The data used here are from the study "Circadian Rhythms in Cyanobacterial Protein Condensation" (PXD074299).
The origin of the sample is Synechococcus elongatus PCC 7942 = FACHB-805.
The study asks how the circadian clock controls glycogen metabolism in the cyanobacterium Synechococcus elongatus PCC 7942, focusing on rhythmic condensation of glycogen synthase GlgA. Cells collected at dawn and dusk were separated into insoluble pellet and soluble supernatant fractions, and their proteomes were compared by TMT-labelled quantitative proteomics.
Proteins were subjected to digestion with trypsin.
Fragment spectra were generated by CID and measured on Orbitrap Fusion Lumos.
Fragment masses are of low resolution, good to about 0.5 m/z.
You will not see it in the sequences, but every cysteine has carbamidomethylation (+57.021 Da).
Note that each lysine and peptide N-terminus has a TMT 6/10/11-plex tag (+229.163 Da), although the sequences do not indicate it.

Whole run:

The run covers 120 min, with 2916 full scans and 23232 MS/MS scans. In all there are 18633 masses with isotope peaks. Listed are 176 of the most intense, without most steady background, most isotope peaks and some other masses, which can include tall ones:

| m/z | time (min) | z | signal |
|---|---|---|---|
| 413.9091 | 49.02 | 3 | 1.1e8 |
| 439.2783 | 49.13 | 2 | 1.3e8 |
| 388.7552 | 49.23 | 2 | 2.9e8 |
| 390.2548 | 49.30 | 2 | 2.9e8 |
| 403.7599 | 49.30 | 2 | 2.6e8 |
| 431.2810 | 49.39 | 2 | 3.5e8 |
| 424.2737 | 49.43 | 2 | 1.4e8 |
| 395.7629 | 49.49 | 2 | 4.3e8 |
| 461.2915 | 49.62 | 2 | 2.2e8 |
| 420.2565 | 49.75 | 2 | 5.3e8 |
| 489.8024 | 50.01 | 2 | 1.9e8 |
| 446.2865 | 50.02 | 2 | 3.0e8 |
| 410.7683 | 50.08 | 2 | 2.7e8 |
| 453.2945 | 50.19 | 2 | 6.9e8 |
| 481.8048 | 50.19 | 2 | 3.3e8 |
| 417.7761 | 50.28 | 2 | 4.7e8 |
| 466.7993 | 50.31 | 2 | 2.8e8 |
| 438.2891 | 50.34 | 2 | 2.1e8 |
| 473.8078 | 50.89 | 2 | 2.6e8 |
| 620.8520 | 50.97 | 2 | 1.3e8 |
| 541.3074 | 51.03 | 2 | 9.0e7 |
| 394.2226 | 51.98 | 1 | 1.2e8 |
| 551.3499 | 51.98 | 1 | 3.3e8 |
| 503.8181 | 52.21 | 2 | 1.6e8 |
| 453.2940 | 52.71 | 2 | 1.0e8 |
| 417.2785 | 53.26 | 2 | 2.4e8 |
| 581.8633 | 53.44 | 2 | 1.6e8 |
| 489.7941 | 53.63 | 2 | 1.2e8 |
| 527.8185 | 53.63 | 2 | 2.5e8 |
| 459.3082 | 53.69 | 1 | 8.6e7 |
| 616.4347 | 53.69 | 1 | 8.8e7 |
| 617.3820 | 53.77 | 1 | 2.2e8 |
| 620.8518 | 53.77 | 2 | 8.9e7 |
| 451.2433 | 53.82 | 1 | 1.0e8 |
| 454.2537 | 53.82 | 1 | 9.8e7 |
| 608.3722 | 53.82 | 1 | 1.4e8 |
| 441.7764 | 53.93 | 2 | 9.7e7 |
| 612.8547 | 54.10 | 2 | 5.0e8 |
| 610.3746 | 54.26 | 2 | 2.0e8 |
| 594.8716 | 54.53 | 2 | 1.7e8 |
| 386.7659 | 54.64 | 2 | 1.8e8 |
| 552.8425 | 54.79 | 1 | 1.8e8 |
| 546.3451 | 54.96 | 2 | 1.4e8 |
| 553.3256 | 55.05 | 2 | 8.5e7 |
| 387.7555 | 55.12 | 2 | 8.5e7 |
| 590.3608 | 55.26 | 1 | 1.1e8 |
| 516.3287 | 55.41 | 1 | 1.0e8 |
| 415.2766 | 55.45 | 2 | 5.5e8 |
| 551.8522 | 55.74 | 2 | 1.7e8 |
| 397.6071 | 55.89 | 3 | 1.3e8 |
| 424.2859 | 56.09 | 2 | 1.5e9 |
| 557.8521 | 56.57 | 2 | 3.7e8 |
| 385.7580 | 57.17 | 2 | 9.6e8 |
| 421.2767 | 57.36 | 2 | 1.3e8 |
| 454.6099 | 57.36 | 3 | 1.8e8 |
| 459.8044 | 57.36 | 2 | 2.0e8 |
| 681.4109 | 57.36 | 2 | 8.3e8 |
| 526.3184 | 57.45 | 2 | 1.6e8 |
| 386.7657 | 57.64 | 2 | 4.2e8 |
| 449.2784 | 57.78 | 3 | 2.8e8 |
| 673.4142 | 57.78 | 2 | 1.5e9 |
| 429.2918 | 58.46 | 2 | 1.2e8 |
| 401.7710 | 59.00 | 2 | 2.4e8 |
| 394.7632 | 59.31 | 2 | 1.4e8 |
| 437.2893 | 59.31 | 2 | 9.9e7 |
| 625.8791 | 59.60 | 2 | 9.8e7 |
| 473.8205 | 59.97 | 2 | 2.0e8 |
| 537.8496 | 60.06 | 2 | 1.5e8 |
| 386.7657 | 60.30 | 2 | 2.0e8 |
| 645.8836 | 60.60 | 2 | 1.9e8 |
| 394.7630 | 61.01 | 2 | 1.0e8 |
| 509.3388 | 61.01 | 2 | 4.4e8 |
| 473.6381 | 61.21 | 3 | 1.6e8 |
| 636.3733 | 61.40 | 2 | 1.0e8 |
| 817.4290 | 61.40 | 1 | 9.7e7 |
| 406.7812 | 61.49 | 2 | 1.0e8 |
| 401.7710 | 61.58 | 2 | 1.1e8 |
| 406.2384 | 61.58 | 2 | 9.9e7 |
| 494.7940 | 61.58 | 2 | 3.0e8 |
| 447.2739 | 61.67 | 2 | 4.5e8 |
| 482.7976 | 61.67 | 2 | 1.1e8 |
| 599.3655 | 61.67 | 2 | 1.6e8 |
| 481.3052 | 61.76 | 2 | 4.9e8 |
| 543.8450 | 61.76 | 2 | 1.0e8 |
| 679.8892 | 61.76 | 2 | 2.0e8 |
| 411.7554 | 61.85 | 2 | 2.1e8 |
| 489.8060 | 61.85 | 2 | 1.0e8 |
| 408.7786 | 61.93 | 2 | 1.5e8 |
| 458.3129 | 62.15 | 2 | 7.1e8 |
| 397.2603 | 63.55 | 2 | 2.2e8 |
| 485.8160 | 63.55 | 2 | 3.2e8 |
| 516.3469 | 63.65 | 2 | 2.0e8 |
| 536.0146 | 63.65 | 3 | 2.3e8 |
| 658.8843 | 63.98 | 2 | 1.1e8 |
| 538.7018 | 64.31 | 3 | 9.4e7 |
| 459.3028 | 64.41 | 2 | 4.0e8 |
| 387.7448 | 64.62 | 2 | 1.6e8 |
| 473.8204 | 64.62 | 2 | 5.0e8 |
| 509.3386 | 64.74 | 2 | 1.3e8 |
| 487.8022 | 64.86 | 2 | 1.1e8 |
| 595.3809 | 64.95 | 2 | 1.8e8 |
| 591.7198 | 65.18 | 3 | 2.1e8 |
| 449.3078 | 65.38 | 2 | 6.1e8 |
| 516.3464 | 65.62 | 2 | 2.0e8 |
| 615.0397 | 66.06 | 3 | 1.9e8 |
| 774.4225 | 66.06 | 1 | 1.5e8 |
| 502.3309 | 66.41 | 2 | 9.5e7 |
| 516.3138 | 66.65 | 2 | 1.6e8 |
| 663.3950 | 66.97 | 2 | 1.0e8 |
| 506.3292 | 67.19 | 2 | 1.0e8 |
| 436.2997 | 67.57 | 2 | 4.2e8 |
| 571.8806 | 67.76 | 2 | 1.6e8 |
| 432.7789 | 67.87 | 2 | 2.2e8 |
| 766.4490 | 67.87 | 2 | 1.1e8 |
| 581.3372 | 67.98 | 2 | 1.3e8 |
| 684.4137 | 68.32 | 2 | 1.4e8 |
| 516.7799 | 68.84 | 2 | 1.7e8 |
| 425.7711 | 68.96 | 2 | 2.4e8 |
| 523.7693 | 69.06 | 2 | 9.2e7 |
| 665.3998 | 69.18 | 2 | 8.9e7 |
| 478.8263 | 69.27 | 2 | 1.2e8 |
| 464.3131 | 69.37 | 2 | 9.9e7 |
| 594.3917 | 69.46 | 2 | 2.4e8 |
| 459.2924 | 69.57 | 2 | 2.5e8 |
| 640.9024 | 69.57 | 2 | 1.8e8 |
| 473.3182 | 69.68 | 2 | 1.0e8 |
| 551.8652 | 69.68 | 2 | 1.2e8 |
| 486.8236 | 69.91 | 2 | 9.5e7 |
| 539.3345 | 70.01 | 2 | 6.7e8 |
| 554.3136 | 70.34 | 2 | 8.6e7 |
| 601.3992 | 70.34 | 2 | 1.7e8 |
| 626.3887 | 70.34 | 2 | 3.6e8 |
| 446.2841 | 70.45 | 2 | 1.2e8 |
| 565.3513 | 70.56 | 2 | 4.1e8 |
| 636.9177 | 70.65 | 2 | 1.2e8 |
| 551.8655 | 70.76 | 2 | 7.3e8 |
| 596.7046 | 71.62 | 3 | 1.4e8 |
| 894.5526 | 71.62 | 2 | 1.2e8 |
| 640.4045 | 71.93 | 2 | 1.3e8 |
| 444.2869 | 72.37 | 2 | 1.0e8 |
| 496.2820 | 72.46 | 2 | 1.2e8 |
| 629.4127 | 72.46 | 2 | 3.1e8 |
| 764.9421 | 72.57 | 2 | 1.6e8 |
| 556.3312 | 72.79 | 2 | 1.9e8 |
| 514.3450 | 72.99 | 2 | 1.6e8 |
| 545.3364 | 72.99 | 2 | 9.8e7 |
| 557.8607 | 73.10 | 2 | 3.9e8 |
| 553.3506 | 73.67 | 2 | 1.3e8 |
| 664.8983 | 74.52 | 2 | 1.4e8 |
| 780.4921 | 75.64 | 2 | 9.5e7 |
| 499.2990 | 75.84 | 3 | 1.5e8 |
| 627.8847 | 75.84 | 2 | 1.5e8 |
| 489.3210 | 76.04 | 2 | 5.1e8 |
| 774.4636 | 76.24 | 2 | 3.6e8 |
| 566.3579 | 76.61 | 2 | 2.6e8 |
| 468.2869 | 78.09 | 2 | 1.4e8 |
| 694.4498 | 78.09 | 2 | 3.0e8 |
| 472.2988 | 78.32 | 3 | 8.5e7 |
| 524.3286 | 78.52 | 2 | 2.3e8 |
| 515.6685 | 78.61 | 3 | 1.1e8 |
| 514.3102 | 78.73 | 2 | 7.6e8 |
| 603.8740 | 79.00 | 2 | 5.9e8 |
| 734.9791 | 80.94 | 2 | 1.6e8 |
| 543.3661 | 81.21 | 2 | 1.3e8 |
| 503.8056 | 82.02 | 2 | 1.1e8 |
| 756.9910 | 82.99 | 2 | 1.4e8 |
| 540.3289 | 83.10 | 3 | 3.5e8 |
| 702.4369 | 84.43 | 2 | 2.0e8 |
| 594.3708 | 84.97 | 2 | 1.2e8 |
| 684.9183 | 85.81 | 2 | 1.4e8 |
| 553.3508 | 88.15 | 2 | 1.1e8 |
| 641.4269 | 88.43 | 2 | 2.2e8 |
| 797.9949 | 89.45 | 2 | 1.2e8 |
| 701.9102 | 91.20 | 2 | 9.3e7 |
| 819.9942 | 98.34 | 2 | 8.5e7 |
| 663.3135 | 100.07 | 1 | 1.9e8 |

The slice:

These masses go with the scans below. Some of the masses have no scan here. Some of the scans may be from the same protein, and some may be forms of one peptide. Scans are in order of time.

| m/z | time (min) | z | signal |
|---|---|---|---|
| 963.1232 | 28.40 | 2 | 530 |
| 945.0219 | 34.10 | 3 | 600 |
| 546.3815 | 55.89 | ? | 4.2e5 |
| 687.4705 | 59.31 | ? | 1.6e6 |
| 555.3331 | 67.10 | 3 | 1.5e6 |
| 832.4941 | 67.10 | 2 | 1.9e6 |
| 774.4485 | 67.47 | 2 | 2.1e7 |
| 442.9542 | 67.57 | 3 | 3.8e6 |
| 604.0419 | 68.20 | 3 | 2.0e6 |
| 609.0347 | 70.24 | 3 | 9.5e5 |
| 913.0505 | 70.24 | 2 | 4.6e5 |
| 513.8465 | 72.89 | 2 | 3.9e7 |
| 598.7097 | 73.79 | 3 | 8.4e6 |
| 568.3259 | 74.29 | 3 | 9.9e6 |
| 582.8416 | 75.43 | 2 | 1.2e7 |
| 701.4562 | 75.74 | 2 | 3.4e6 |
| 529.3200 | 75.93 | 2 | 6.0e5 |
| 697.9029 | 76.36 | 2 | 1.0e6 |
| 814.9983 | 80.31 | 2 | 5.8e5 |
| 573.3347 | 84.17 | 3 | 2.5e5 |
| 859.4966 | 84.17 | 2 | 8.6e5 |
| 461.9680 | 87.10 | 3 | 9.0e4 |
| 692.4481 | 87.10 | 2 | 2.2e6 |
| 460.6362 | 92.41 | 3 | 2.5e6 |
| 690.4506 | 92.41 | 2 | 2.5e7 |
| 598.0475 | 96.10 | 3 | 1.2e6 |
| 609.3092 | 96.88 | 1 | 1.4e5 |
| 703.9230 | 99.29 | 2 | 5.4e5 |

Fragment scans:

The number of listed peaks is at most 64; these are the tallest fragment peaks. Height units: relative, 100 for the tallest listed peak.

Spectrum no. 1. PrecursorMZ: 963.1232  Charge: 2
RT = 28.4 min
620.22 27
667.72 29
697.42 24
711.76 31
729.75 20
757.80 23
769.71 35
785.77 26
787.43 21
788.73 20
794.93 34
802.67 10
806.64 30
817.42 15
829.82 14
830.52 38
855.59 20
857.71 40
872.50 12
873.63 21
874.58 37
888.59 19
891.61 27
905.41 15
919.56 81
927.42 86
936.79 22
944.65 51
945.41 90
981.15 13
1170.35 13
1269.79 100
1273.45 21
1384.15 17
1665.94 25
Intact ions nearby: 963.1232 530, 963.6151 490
Putative IDs: no peptide assigned

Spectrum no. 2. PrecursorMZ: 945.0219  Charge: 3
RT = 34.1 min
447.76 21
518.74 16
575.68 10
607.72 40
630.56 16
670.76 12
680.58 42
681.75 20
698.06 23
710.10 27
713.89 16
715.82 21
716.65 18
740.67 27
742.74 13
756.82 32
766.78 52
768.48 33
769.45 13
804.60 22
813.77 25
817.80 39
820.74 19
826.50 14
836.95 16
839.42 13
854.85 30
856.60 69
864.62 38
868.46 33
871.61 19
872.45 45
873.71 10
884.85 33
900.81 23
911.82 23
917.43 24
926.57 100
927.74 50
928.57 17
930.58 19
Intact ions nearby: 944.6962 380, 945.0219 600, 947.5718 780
Putative IDs: none found

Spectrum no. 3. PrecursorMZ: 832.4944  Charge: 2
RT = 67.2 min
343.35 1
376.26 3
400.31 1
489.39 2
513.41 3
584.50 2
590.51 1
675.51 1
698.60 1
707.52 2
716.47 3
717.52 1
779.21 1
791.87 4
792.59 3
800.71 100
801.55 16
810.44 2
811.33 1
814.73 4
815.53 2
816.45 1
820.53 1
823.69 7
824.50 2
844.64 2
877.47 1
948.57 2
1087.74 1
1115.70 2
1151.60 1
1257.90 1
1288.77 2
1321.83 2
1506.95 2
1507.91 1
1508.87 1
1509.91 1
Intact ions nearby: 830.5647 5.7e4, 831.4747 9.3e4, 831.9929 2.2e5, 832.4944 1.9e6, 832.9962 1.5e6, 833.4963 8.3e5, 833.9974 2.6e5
Putative IDs:
#1 IGIANQTTM[+15.9949]LK, 90%
Protein: 4-hydroxy-3-methylbut-2-enyl diphosphate reductase (ispH, Q31S64)
Identified fragments:
376.26  y1
489.39  y2
513.41  b3
1288.77  b10
823.69  parent-H2O++

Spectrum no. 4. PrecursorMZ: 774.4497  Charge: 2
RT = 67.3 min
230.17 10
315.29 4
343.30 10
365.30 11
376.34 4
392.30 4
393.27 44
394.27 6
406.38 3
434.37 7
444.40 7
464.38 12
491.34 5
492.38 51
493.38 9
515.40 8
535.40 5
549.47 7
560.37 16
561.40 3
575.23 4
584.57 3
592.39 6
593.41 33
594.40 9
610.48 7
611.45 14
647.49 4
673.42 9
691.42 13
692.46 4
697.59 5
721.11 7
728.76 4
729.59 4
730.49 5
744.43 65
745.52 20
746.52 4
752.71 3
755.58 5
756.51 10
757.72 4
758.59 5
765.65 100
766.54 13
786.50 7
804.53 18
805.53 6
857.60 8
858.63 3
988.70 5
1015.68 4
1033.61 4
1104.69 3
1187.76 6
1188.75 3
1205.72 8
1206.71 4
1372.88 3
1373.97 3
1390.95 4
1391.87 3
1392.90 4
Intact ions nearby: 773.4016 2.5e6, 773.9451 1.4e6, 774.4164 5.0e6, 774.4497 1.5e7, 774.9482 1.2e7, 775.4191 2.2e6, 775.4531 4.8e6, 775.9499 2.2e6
Putative IDs: unassigned

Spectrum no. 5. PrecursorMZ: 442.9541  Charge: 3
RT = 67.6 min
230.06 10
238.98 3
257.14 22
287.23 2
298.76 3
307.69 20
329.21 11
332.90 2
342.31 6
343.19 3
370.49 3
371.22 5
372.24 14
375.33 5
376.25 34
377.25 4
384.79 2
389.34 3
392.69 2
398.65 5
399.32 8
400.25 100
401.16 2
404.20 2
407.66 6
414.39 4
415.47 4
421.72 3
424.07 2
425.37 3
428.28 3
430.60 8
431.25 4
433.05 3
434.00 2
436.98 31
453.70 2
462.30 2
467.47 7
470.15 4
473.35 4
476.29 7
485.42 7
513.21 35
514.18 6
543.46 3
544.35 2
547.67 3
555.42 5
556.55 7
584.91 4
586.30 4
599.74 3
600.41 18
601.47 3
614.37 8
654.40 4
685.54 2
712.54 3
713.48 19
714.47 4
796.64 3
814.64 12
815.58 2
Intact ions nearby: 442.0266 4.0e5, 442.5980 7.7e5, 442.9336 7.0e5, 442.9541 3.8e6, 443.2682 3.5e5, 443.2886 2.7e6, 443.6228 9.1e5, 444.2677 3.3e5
Putative IDs:
#1 SLLGLTHK, 98%
Protein: Methyltransferase domain-containing protein (Synpcc7942_2414, Q31KH5)
Identified fragments:
376.25  y1
513.21  y2
257.14  y2++
614.37  y3
307.69  y3++
543.46  b3
600.41  b4
713.48  b5
814.64  b6
476.29  b7++
436.98  parent-H2O+++
377.25  y1 isotope
514.18  y2 isotope
601.47  b4 isotope
714.47  b5 isotope
815.58  b6 isotope

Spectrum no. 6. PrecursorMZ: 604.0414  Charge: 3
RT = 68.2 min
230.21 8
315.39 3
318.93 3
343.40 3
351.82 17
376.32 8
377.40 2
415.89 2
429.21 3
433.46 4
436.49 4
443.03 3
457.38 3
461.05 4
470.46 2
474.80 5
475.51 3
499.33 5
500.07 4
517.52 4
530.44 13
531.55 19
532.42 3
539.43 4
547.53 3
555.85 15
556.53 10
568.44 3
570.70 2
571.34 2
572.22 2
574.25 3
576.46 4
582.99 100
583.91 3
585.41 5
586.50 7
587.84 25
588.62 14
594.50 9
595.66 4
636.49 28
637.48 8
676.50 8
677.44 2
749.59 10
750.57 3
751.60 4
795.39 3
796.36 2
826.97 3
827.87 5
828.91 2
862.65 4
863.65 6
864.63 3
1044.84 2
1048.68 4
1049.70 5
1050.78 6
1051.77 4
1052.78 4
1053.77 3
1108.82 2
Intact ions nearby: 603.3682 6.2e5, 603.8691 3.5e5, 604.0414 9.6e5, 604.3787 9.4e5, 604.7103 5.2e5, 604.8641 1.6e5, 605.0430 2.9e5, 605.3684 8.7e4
Putative IDs:
#1 KDM[+15.9949]VILPYK, 99%
Protein: Glucose-6-phosphate isomerase (pgi, Q31LL0)
Identified fragments:
376.32  y1
539.43  y2
636.49  y3
749.59  y4
862.65  y5
1108.82  y7
351.82  b2++
531.55  b5++
587.84  b6++
377.40  y1 isotope
637.48  y3 isotope
750.57  y4 isotope

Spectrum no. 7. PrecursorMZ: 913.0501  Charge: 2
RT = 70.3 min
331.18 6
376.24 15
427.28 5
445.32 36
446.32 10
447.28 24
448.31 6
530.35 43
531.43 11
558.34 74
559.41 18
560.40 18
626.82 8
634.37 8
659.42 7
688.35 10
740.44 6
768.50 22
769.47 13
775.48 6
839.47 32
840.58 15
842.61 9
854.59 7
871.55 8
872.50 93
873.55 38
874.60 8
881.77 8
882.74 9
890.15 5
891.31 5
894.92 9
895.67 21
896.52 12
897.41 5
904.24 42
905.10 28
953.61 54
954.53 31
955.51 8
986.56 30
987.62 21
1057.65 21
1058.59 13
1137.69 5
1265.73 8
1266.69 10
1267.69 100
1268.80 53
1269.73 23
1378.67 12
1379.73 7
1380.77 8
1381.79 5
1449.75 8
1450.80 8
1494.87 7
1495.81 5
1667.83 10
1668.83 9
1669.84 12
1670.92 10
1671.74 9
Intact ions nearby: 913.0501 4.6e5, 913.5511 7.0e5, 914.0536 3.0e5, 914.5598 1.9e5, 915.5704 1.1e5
Putative IDs:
#1 TNLPLANPSGAIAK, 99%
Protein: TPR repeat (Synpcc7942_0561, Q31QS6)
Identified fragments:
376.24  y1
447.28  y2
560.40  y3
688.35  y5
775.48  y6
872.50  y7
986.56  y8
1057.65  y9
1267.69  y11
634.37  y11++
1380.77  y12
1494.87  y13
331.18  b1
445.32  b2
558.34  b3
768.50  b5
839.47  b6
953.61  b7
1137.69  b9
1265.73  b11
1378.67  b12
1449.75  b13
854.59  y7-H2O
427.28  b2-H2O
530.35  a3
740.44  a5
904.24  parent-H2O++
446.32  b2 isotope
448.31  y2 isotope
559.41  b3 isotope
769.47  b5 isotope
840.58  b6 isotope
873.55  y7 isotope
954.53  b7 isotope
987.62  y8 isotope
1058.59  y9 isotope
1268.80  y11 isotope
1379.73  b12 isotope
1381.79  y12 isotope
1450.80  b13 isotope
1495.81  y13 isotope

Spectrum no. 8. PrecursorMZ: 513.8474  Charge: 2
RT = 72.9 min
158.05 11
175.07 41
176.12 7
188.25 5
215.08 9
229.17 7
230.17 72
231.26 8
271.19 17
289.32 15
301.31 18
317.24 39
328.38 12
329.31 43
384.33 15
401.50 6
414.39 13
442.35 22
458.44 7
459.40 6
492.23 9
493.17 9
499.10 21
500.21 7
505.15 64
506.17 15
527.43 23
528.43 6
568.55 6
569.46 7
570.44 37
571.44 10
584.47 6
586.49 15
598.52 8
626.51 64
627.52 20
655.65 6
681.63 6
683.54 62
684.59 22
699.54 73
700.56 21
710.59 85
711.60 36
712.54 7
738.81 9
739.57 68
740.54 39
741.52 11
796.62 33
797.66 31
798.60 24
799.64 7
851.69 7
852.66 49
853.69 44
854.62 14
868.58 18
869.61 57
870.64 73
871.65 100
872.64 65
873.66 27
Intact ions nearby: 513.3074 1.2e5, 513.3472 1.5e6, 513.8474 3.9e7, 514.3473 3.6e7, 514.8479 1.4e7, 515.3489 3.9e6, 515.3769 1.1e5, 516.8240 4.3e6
Putative IDs:
#1 SPIVLLR, 98%
Protein: BFN domain-containing protein (Synpcc7942_1071, Q31PB8)
Identified fragments:
175.07  y1
401.50  y3
710.59  y6
317.24  b1
414.39  b2
527.43  b3
626.51  b4
739.57  b5
852.66  b6
271.19  y2-NH3
384.33  y3-NH3
289.32  a1
598.52  a4
505.15  parent-H2O++
528.43  b3 isotope
627.52  b4 isotope
711.60  y6 isotope
740.54  b5 isotope

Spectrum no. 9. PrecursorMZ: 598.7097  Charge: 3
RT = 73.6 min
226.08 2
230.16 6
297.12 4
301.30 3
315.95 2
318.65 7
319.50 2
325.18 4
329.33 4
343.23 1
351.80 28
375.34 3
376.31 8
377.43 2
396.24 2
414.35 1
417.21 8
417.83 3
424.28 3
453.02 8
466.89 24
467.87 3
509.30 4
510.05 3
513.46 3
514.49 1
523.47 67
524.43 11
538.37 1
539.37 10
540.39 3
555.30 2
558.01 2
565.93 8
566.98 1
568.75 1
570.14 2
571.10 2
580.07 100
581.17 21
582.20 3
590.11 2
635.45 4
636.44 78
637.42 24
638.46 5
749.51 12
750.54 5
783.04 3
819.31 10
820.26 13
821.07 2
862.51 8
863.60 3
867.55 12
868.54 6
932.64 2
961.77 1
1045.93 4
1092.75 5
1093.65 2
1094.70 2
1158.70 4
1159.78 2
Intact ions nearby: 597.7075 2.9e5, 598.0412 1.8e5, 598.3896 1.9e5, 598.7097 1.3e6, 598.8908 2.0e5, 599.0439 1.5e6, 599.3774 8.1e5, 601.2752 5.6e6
Relative to scan 6, this peptide measures about 16.00 Da lighter. Recurring here: that scan's b2++, y1, y2, y3, y4 and y5. Moved by the same mass, divided by the ion's charge: that scan's b5++ to 523.47, b6++ to 580.07, y7 to 1092.75.
Putative IDs:
#1 KDMVILPYK, 99%
Protein: Glucose-6-phosphate isomerase (pgi, Q31LL0)
Identified fragments:
376.31  y1
539.37  y2
636.44  y3
749.51  y4
375.34  y4++
862.51  y5
1092.75  y7
351.80  b2++
417.21  b3++
932.64  b4
466.89  b4++
523.47  b5++
1158.70  b6
580.07  b6++
377.43  y1 isotope
540.39  y2 isotope
637.42  y3 isotope
750.54  y4 isotope
863.60  y5 isotope
1093.65  y7 isotope
1159.78  b6 isotope

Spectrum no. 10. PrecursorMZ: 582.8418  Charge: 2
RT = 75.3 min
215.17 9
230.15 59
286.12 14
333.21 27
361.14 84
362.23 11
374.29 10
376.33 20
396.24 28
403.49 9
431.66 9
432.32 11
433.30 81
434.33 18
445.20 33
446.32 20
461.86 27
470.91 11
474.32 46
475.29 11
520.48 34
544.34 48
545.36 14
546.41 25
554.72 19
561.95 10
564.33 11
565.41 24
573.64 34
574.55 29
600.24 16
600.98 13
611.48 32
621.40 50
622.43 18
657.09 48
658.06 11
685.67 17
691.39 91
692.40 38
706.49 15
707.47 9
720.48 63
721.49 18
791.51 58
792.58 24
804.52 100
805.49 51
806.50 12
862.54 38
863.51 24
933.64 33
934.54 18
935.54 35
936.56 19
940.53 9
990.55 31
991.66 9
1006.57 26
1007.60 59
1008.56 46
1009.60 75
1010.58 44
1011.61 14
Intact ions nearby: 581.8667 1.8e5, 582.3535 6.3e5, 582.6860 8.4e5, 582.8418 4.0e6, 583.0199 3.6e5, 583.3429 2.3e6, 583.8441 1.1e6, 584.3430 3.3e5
Putative IDs:
#1 MLFVAAAGR, 99%
Protein: Phosphoribosylformylglycinamidine synthase subunit PurL (purL, Q55041)
Identified fragments:
374.29  y4
445.20  y5
544.34  y6
691.39  y7
804.52  y8
361.14  b1
474.32  b2
621.40  b3
720.48  b4
791.51  b5
862.54  b6
933.64  b7
990.55  b8
215.17  y2-NH3
333.21  a1
573.64  parent-H2O++
362.23  b1 isotope
475.29  b2 isotope
545.36  y6 isotope
622.43  b3 isotope
692.40  y7 isotope
721.49  b4 isotope
792.58  b5 isotope
805.49  y8 isotope
863.51  b6 isotope
934.54  b7 isotope
991.66  b8 isotope

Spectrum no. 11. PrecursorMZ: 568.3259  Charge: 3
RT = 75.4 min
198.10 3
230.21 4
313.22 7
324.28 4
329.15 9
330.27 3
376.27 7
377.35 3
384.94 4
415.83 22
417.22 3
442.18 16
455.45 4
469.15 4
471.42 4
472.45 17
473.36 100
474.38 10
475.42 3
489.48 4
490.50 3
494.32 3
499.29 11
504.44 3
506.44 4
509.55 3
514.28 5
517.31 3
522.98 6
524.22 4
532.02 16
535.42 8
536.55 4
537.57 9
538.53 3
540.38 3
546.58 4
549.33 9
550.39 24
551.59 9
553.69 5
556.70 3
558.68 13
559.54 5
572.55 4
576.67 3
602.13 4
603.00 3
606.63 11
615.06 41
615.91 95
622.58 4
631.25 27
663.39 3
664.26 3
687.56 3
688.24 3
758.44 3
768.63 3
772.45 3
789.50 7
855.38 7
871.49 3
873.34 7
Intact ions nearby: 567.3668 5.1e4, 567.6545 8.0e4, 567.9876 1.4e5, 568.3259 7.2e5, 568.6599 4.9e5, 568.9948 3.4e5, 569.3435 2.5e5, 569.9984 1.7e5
Putative IDs: none found

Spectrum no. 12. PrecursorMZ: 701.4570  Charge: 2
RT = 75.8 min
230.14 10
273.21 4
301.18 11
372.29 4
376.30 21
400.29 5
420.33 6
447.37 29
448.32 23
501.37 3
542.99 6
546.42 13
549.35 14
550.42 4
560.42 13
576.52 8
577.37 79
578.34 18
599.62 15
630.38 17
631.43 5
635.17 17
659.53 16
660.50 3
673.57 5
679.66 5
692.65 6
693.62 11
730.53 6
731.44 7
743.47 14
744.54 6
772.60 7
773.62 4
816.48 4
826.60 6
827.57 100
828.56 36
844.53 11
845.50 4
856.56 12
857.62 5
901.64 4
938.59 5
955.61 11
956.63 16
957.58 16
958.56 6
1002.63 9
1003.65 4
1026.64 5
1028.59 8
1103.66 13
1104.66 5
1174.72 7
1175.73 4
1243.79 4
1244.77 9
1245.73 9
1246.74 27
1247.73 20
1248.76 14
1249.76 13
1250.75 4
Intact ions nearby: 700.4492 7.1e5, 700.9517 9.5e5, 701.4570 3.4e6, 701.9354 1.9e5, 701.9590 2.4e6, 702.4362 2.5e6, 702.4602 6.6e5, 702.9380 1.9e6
Putative IDs:
#1 GITEIIVAK, 99%
Protein: Replicative DNA helicase (Synpcc7942_1325, Q31NL4)
Identified fragments:
376.30  y1
447.37  y2
546.42  y3
659.53  y4
772.60  y5
901.64  y6
1002.63  y7
400.29  b2
501.37  b3
630.38  b4
743.47  b5
856.56  b6
955.61  b7
1026.64  b8
549.35  y8-H2O++
938.59  b7-NH3
372.29  a2
692.65  parent-H2O++
631.43  b4 isotope
660.50  y4 isotope
744.54  b5 isotope
773.62  y5 isotope
857.62  b6 isotope
1003.65  y7 isotope

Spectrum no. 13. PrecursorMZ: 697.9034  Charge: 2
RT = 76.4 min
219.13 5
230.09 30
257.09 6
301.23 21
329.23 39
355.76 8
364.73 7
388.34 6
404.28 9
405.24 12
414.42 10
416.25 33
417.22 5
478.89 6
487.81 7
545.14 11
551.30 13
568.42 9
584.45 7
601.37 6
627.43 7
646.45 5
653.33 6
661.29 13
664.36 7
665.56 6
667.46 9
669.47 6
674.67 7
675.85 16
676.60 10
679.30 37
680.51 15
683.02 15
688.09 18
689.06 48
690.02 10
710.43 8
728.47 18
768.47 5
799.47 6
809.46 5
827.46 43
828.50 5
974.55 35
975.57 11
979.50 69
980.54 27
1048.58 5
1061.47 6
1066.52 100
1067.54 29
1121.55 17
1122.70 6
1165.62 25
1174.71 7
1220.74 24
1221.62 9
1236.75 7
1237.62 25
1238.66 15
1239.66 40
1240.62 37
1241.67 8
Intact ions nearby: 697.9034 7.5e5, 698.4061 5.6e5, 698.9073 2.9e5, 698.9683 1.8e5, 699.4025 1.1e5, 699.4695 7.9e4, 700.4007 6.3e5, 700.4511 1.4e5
Putative IDs:
#1 VSPNTVFFVR, 99%
Protein: Uncharacterized protein (Synpcc7942_2163, Q31L76)
Identified fragments:
568.42  y4
667.46  y5
768.47  y6
979.50  y8
1066.52  y9
329.23  b1
416.25  b2
627.43  b4
728.47  b5
827.46  b6
974.55  b7
1121.55  b8
1220.74  b9
257.09  y2-NH3
404.28  y3-NH3
551.30  y4-NH3
1048.58  y9-H2O
710.43  b5-H2O
809.46  b6-H2O
301.23  a1
388.34  a2
799.47  a6
689.06  parent-H2O++
417.22  b2 isotope
828.50  b6 isotope
975.57  b7 isotope
980.54  y8 isotope
1067.54  y9 isotope
1122.70  b8 isotope
1221.62  b9 isotope

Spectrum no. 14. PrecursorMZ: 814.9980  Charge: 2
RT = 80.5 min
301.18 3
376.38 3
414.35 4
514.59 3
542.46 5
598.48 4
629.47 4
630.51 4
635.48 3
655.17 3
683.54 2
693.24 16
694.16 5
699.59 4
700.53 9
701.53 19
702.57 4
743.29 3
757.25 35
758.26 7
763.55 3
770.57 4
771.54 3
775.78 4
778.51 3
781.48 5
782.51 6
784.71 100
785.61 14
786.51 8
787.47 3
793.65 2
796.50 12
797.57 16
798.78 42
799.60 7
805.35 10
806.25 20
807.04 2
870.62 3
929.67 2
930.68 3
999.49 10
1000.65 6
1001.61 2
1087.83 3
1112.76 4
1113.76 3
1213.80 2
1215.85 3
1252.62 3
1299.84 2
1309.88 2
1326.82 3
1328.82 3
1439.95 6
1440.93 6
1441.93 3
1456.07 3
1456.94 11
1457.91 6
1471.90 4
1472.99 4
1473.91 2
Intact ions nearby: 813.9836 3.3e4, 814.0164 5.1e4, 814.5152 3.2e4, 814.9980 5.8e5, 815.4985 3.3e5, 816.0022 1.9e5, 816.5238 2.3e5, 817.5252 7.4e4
Putative IDs: no peptide assigned

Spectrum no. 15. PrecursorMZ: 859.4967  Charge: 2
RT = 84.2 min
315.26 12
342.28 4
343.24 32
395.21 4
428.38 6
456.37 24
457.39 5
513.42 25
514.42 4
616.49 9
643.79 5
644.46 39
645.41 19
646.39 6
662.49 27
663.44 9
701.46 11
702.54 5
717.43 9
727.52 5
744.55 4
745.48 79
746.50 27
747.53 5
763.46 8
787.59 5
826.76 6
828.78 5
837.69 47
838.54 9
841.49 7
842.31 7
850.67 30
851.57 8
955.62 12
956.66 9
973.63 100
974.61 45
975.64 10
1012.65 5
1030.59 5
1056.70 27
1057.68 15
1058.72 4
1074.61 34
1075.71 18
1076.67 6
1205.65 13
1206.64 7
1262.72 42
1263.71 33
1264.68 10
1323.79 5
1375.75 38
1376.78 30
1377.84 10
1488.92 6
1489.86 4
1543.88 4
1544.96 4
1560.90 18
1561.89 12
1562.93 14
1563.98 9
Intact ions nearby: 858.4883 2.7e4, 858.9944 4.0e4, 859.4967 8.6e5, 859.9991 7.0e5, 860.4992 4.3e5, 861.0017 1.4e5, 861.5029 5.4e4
Putative IDs:
#1 LLGMTPLTPAVGYR, 99%
Protein: BioF2-like acetyltransferase domain-containing protein (Synpcc7942_1187, Q31P02)
Identified fragments:
395.21  y3
662.49  y6
763.46  y7
973.63  y9
1074.61  y10
1205.65  y11
1262.72  y12
1375.75  y13
343.24  b1
456.37  b2
513.42  b3
644.46  b4
745.48  b5
955.62  b7
1056.70  b8
1323.79  b11
1543.88  b13
727.52  b5-H2O
315.26  a1
428.38  a2
616.49  a4
717.43  a5
850.67  parent-H2O++
457.39  b2 isotope
514.42  b3 isotope
663.44  y6 isotope
746.50  b5 isotope
956.66  b7 isotope
974.61  y9 isotope
1057.68  b8 isotope
1075.71  y10 isotope
1206.64  y11 isotope
1263.71  y12 isotope
1376.78  y13 isotope
1544.96  b13 isotope

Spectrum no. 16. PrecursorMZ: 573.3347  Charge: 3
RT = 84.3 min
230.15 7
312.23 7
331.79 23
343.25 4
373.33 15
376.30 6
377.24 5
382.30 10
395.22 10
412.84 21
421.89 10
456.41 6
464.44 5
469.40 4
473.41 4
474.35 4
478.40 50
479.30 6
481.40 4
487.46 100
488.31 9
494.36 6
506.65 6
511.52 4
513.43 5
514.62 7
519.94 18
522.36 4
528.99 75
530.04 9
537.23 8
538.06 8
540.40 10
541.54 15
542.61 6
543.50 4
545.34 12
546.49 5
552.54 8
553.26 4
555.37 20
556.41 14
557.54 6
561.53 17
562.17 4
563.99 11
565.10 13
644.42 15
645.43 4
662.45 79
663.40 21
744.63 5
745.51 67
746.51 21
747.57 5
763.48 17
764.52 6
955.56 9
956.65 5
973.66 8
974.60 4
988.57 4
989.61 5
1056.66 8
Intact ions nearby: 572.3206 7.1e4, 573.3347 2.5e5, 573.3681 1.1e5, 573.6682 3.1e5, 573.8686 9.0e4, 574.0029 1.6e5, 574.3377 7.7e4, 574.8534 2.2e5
Same neutral mass as scan 15, at another charge and at about the same time. Recurring here: that scan's b2, b3, b4, b5, b8, y3, y7 and y9.
Putative IDs:
#1 LLGMTPLTPAVGYR, 99%
Protein: BioF2-like acetyltransferase domain-containing protein (Synpcc7942_1187, Q31P02)
Identified fragments:
395.22  y3
494.36  y4
331.79  y6++
763.48  y7
382.30  y7++
973.66  y9
487.46  y9++
538.06  y10++
343.25  b1
456.41  b2
513.43  b3
644.42  b4
745.51  b5
421.89  b6++
478.40  b7++
1056.66  b8
528.99  b8++
519.94  b8-H2O++
373.33  y7-H2O++ or b5++
662.45  y6 or b11++
955.56  b7 or y9-H2O
746.51  b5 isotope
764.52  y7 isotope
974.60  y9 isotope

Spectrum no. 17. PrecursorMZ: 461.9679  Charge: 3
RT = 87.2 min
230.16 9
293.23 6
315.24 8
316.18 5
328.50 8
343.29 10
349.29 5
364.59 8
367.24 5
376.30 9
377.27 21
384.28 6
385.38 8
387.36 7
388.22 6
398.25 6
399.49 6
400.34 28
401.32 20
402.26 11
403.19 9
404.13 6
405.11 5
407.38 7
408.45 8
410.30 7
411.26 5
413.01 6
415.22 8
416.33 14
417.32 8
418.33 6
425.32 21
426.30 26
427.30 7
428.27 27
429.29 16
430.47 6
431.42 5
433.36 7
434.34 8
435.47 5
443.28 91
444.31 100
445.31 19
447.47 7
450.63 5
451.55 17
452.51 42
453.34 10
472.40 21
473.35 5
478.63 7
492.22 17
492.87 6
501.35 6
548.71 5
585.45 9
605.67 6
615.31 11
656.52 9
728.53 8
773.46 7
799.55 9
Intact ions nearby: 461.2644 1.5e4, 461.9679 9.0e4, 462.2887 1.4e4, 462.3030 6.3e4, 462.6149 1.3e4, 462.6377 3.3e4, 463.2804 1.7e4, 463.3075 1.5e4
Putative IDs:
#1 INSAIAIAILR, 90%
Protein: tetrahydrofolate synthase (Synpcc7942_0944, Q31PP5)
Identified fragments:
401.32  y3
472.40  y4
585.45  y5
293.23  y5++
656.52  y6
385.38  y7++
343.29  b1
615.31  b4
728.53  b5
799.55  b6
400.34  b6++
384.28  y3-NH3
473.35  y4 isotope

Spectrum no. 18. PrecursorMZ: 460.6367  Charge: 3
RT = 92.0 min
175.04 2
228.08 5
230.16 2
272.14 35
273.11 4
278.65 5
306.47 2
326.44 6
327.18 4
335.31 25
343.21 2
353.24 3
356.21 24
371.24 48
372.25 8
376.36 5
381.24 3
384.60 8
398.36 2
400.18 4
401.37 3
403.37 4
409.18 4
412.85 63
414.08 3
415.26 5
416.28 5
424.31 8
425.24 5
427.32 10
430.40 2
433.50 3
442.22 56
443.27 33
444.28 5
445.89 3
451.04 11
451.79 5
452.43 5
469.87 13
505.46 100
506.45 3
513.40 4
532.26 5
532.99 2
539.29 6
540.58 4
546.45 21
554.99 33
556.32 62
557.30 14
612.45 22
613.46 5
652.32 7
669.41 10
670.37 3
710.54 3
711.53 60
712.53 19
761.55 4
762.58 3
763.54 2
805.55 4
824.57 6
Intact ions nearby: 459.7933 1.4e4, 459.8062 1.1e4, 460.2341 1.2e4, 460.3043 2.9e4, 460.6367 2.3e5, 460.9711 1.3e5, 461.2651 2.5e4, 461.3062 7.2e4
Putative IDs:
#1 LLGVVLNAVPR, 99%
Protein: DRTGG domain-containing protein (Synpcc7942_0863, Q31PX6)
Identified fragments:
175.04  y1
272.14  y2
371.24  y3
442.22  y4
556.32  y5
278.65  y5++
669.41  y6
335.31  y6++
384.60  y7++
343.21  b1
513.40  b3
612.45  b4
711.53  b5
356.21  b5++
824.57  b6
412.85  b6++
469.87  b7++
505.46  b8++
554.99  b9++
353.24  y3-H2O
424.31  y4-H2O
372.25  y3 isotope
557.30  y5 isotope
613.46  b4 isotope
670.37  y6 isotope
712.53  b5 isotope

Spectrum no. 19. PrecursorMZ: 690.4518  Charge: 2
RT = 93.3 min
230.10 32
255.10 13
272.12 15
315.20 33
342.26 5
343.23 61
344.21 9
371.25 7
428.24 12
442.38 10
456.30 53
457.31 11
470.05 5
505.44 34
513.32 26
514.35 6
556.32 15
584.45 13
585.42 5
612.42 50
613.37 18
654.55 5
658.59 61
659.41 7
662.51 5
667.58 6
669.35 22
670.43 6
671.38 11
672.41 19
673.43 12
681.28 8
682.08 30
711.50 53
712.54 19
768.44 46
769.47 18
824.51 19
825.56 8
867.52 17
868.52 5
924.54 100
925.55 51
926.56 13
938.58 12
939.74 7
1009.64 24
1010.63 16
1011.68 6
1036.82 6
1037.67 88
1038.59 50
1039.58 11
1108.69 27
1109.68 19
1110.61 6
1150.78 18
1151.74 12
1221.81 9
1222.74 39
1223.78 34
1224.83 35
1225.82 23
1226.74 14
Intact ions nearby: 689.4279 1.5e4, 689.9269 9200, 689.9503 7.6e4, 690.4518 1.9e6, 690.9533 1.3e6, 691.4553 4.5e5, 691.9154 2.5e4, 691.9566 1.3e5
Same neutral mass as scan 18, at another charge. Shared peaks include scan 18's b4, b5, b6, y2, y3, y4, y5 and y6.
Putative IDs:
#1 LLGVVLNAVPR, 99%
Protein: DRTGG domain-containing protein (Synpcc7942_0863, Q31PX6)
Identified fragments:
272.12  y2
371.25  y3
442.38  y4
556.32  y5
669.35  y6
768.44  y7
867.52  y8
924.54  y9
1037.67  y10
343.23  b1
456.30  b2
513.32  b3
612.42  b4
711.50  b5
824.51  b6
938.58  b7
1009.64  b8
1108.69  b9
255.10  y2-NH3
315.20  a1
428.24  a2
584.45  a4
681.28  parent-H2O++
457.31  b2 isotope
514.35  b3 isotope
613.37  b4 isotope
670.43  y6 isotope
712.54  b5 isotope
769.47  y7 isotope
825.56  b6 isotope
868.52  y8 isotope
925.55  y9 isotope
939.74  b7 isotope
1010.63  b8 isotope
1038.59  y10 isotope
1109.68  b9 isotope

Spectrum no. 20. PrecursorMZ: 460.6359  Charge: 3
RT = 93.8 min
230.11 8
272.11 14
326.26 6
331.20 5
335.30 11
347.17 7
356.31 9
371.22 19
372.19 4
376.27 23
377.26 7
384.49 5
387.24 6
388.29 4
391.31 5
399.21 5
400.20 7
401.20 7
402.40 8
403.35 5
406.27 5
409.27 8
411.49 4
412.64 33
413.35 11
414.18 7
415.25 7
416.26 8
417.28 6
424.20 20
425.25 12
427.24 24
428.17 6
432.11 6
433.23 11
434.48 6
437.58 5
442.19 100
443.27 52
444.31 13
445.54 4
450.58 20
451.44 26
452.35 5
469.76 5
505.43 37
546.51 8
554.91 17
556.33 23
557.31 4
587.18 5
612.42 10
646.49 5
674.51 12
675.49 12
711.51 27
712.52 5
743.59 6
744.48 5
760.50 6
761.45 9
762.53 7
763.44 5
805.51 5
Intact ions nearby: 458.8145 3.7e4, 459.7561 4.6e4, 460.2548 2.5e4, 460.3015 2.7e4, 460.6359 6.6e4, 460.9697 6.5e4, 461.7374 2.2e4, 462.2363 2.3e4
The same precursor as scan 18, but 2 min later. Shared peaks include scan 18's b7++, b8++, b9++, y2, y3, y4, y5 and y6++.
Putative IDs:
#1 LLGVVLNAVPR, 99%
Protein: DRTGG domain-containing protein (Synpcc7942_0863, Q31PX6)
Identified fragments:
272.11  y2
371.22  y3
442.19  y4
556.33  y5
335.30  y6++
612.42  b4
711.51  b5
356.31  b5++
412.64  b6++
469.76  b7++
505.43  b8++
554.91  b9++
424.20  y4-H2O
372.19  y3 isotope
557.31  y5 isotope
712.52  b5 isotope

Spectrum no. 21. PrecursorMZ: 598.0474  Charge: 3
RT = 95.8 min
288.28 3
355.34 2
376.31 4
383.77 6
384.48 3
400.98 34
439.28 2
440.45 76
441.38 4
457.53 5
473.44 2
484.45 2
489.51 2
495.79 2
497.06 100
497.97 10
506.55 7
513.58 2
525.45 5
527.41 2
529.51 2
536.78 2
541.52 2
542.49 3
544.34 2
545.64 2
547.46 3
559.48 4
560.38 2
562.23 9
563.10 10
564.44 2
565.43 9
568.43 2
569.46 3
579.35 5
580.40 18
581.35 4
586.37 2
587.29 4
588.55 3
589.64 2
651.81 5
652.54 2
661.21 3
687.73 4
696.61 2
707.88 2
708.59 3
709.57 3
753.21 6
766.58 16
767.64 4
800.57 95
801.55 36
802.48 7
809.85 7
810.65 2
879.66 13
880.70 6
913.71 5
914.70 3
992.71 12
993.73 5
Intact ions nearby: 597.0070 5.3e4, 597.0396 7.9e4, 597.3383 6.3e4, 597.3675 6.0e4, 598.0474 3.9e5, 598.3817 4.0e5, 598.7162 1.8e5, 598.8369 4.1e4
Putative IDs:
#1 GIPVLGLLP[+15.9949]QSALLR, 75%
Protein: DRTGG domain-containing protein (Synpcc7942_0863, Q31PX6), if the peptide is right
Identified fragments:
288.28  y2
559.48  y5
800.57  y7
400.98  y7++
913.71  y8
457.53  y8++
709.57  b5
766.58  b6
879.66  b7
440.45  b7++
992.71  b8
497.06  b8++
560.38  y5 isotope
767.64  b6 isotope
801.55  y7 isotope
880.70  b7 isotope
914.70  y8 isotope
993.73  b8 isotope

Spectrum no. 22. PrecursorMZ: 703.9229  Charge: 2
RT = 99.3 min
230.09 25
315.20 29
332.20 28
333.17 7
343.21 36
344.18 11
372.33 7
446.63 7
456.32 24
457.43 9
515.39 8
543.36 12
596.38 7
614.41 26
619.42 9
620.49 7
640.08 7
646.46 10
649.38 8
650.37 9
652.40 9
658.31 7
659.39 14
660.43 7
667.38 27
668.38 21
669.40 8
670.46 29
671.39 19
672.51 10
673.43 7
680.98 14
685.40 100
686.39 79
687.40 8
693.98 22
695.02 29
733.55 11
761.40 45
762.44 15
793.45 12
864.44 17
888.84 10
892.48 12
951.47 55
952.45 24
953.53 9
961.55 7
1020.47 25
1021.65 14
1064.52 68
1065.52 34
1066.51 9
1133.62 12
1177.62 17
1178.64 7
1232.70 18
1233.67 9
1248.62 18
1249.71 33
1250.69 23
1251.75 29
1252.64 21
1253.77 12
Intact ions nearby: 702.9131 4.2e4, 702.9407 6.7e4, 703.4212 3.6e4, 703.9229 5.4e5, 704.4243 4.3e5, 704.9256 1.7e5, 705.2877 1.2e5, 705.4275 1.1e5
Putative IDs:
#1 ILSAFMQIVR, 99%
Protein: Phosphate-specific transport system accessory protein PhoU (Synpcc7942_1912, Q31LX7)
Identified fragments:
646.46  y5
793.45  y6
864.44  y7
951.47  y8
1064.52  y9
343.21  b1
456.32  b2
543.36  b3
614.41  b4
761.40  b5
892.48  b6
1020.47  b7
1133.62  b8
1232.70  b9
596.38  b4-H2O
315.20  a1
695.02  parent-H2O++
457.43  b2 isotope
762.44  b5 isotope
952.45  y8 isotope
1021.65  b7 isotope
1065.52  y9 isotope
1233.67  b9 isotope

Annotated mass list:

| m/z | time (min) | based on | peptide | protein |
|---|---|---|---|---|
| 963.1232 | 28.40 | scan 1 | not assigned | - |
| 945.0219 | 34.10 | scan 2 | not assigned | - |
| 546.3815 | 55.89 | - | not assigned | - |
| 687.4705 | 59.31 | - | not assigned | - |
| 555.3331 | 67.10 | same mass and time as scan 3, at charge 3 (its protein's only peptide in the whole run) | IGIANQTTM[+15.9949]LK | ispH (rests on one peptide) |
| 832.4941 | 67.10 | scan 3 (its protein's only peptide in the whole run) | IGIANQTTM[+15.9949]LK | ispH (rests on one peptide) |
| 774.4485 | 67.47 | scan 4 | not assigned | - |
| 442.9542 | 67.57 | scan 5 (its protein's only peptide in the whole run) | SLLGLTHK | Methyltransferase domain-containing protein (Q31KH5) (rests on one peptide) |
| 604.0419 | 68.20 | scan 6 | KDM[+15.9949]VILPYK | pgi |
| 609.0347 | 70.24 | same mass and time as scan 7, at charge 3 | TNLPLANPSGAIAK | TPR repeat (Q31QS6) |
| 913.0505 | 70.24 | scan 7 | TNLPLANPSGAIAK | TPR repeat (Q31QS6) |
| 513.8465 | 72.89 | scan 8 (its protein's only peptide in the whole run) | SPIVLLR | BFN domain-containing protein (Q31PB8) (rests on one peptide) |
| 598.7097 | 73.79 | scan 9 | KDMVILPYK | pgi |
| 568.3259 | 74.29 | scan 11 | not assigned | - |
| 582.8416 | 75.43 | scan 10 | MLFVAAAGR | purL |
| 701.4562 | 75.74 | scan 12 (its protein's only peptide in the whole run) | GITEIIVAK | Replicative DNA helicase (Q31NL4) (rests on one peptide) |
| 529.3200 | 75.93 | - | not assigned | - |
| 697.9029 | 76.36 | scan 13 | VSPNTVFFVR | Uncharacterized protein (Q31L76) |
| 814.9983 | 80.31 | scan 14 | not assigned | - |
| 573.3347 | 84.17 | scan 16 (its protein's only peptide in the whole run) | LLGMTPLTPAVGYR | BioF2-like acetyltransferase domain-containing protein (Q31P02) (rests on one peptide) |
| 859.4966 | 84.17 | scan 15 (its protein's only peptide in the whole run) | LLGMTPLTPAVGYR | BioF2-like acetyltransferase domain-containing protein (Q31P02) (rests on one peptide) |
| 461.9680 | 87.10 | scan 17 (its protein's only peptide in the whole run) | INSAIAIAILR | tetrahydrofolate synthase (Q31PP5) (rests on one peptide) |
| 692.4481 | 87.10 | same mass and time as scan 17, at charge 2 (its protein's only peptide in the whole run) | INSAIAIAILR | tetrahydrofolate synthase (Q31PP5) (rests on one peptide) |
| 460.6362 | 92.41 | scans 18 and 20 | LLGVVLNAVPR | DRTGG domain-containing protein (Q31PX6) |
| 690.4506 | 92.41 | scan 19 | LLGVVLNAVPR | DRTGG domain-containing protein (Q31PX6) |
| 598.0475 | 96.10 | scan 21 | GIPVLGLLP[+15.9949]QSALLR (uncertain) | DRTGG domain-containing protein (Q31PX6), if the peptide is right |
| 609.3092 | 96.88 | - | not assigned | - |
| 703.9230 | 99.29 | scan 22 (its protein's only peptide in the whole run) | ILSAFMQIVR | Phosphate-specific transport system accessory protein PhoU (Q31LX7) (rests on one peptide) |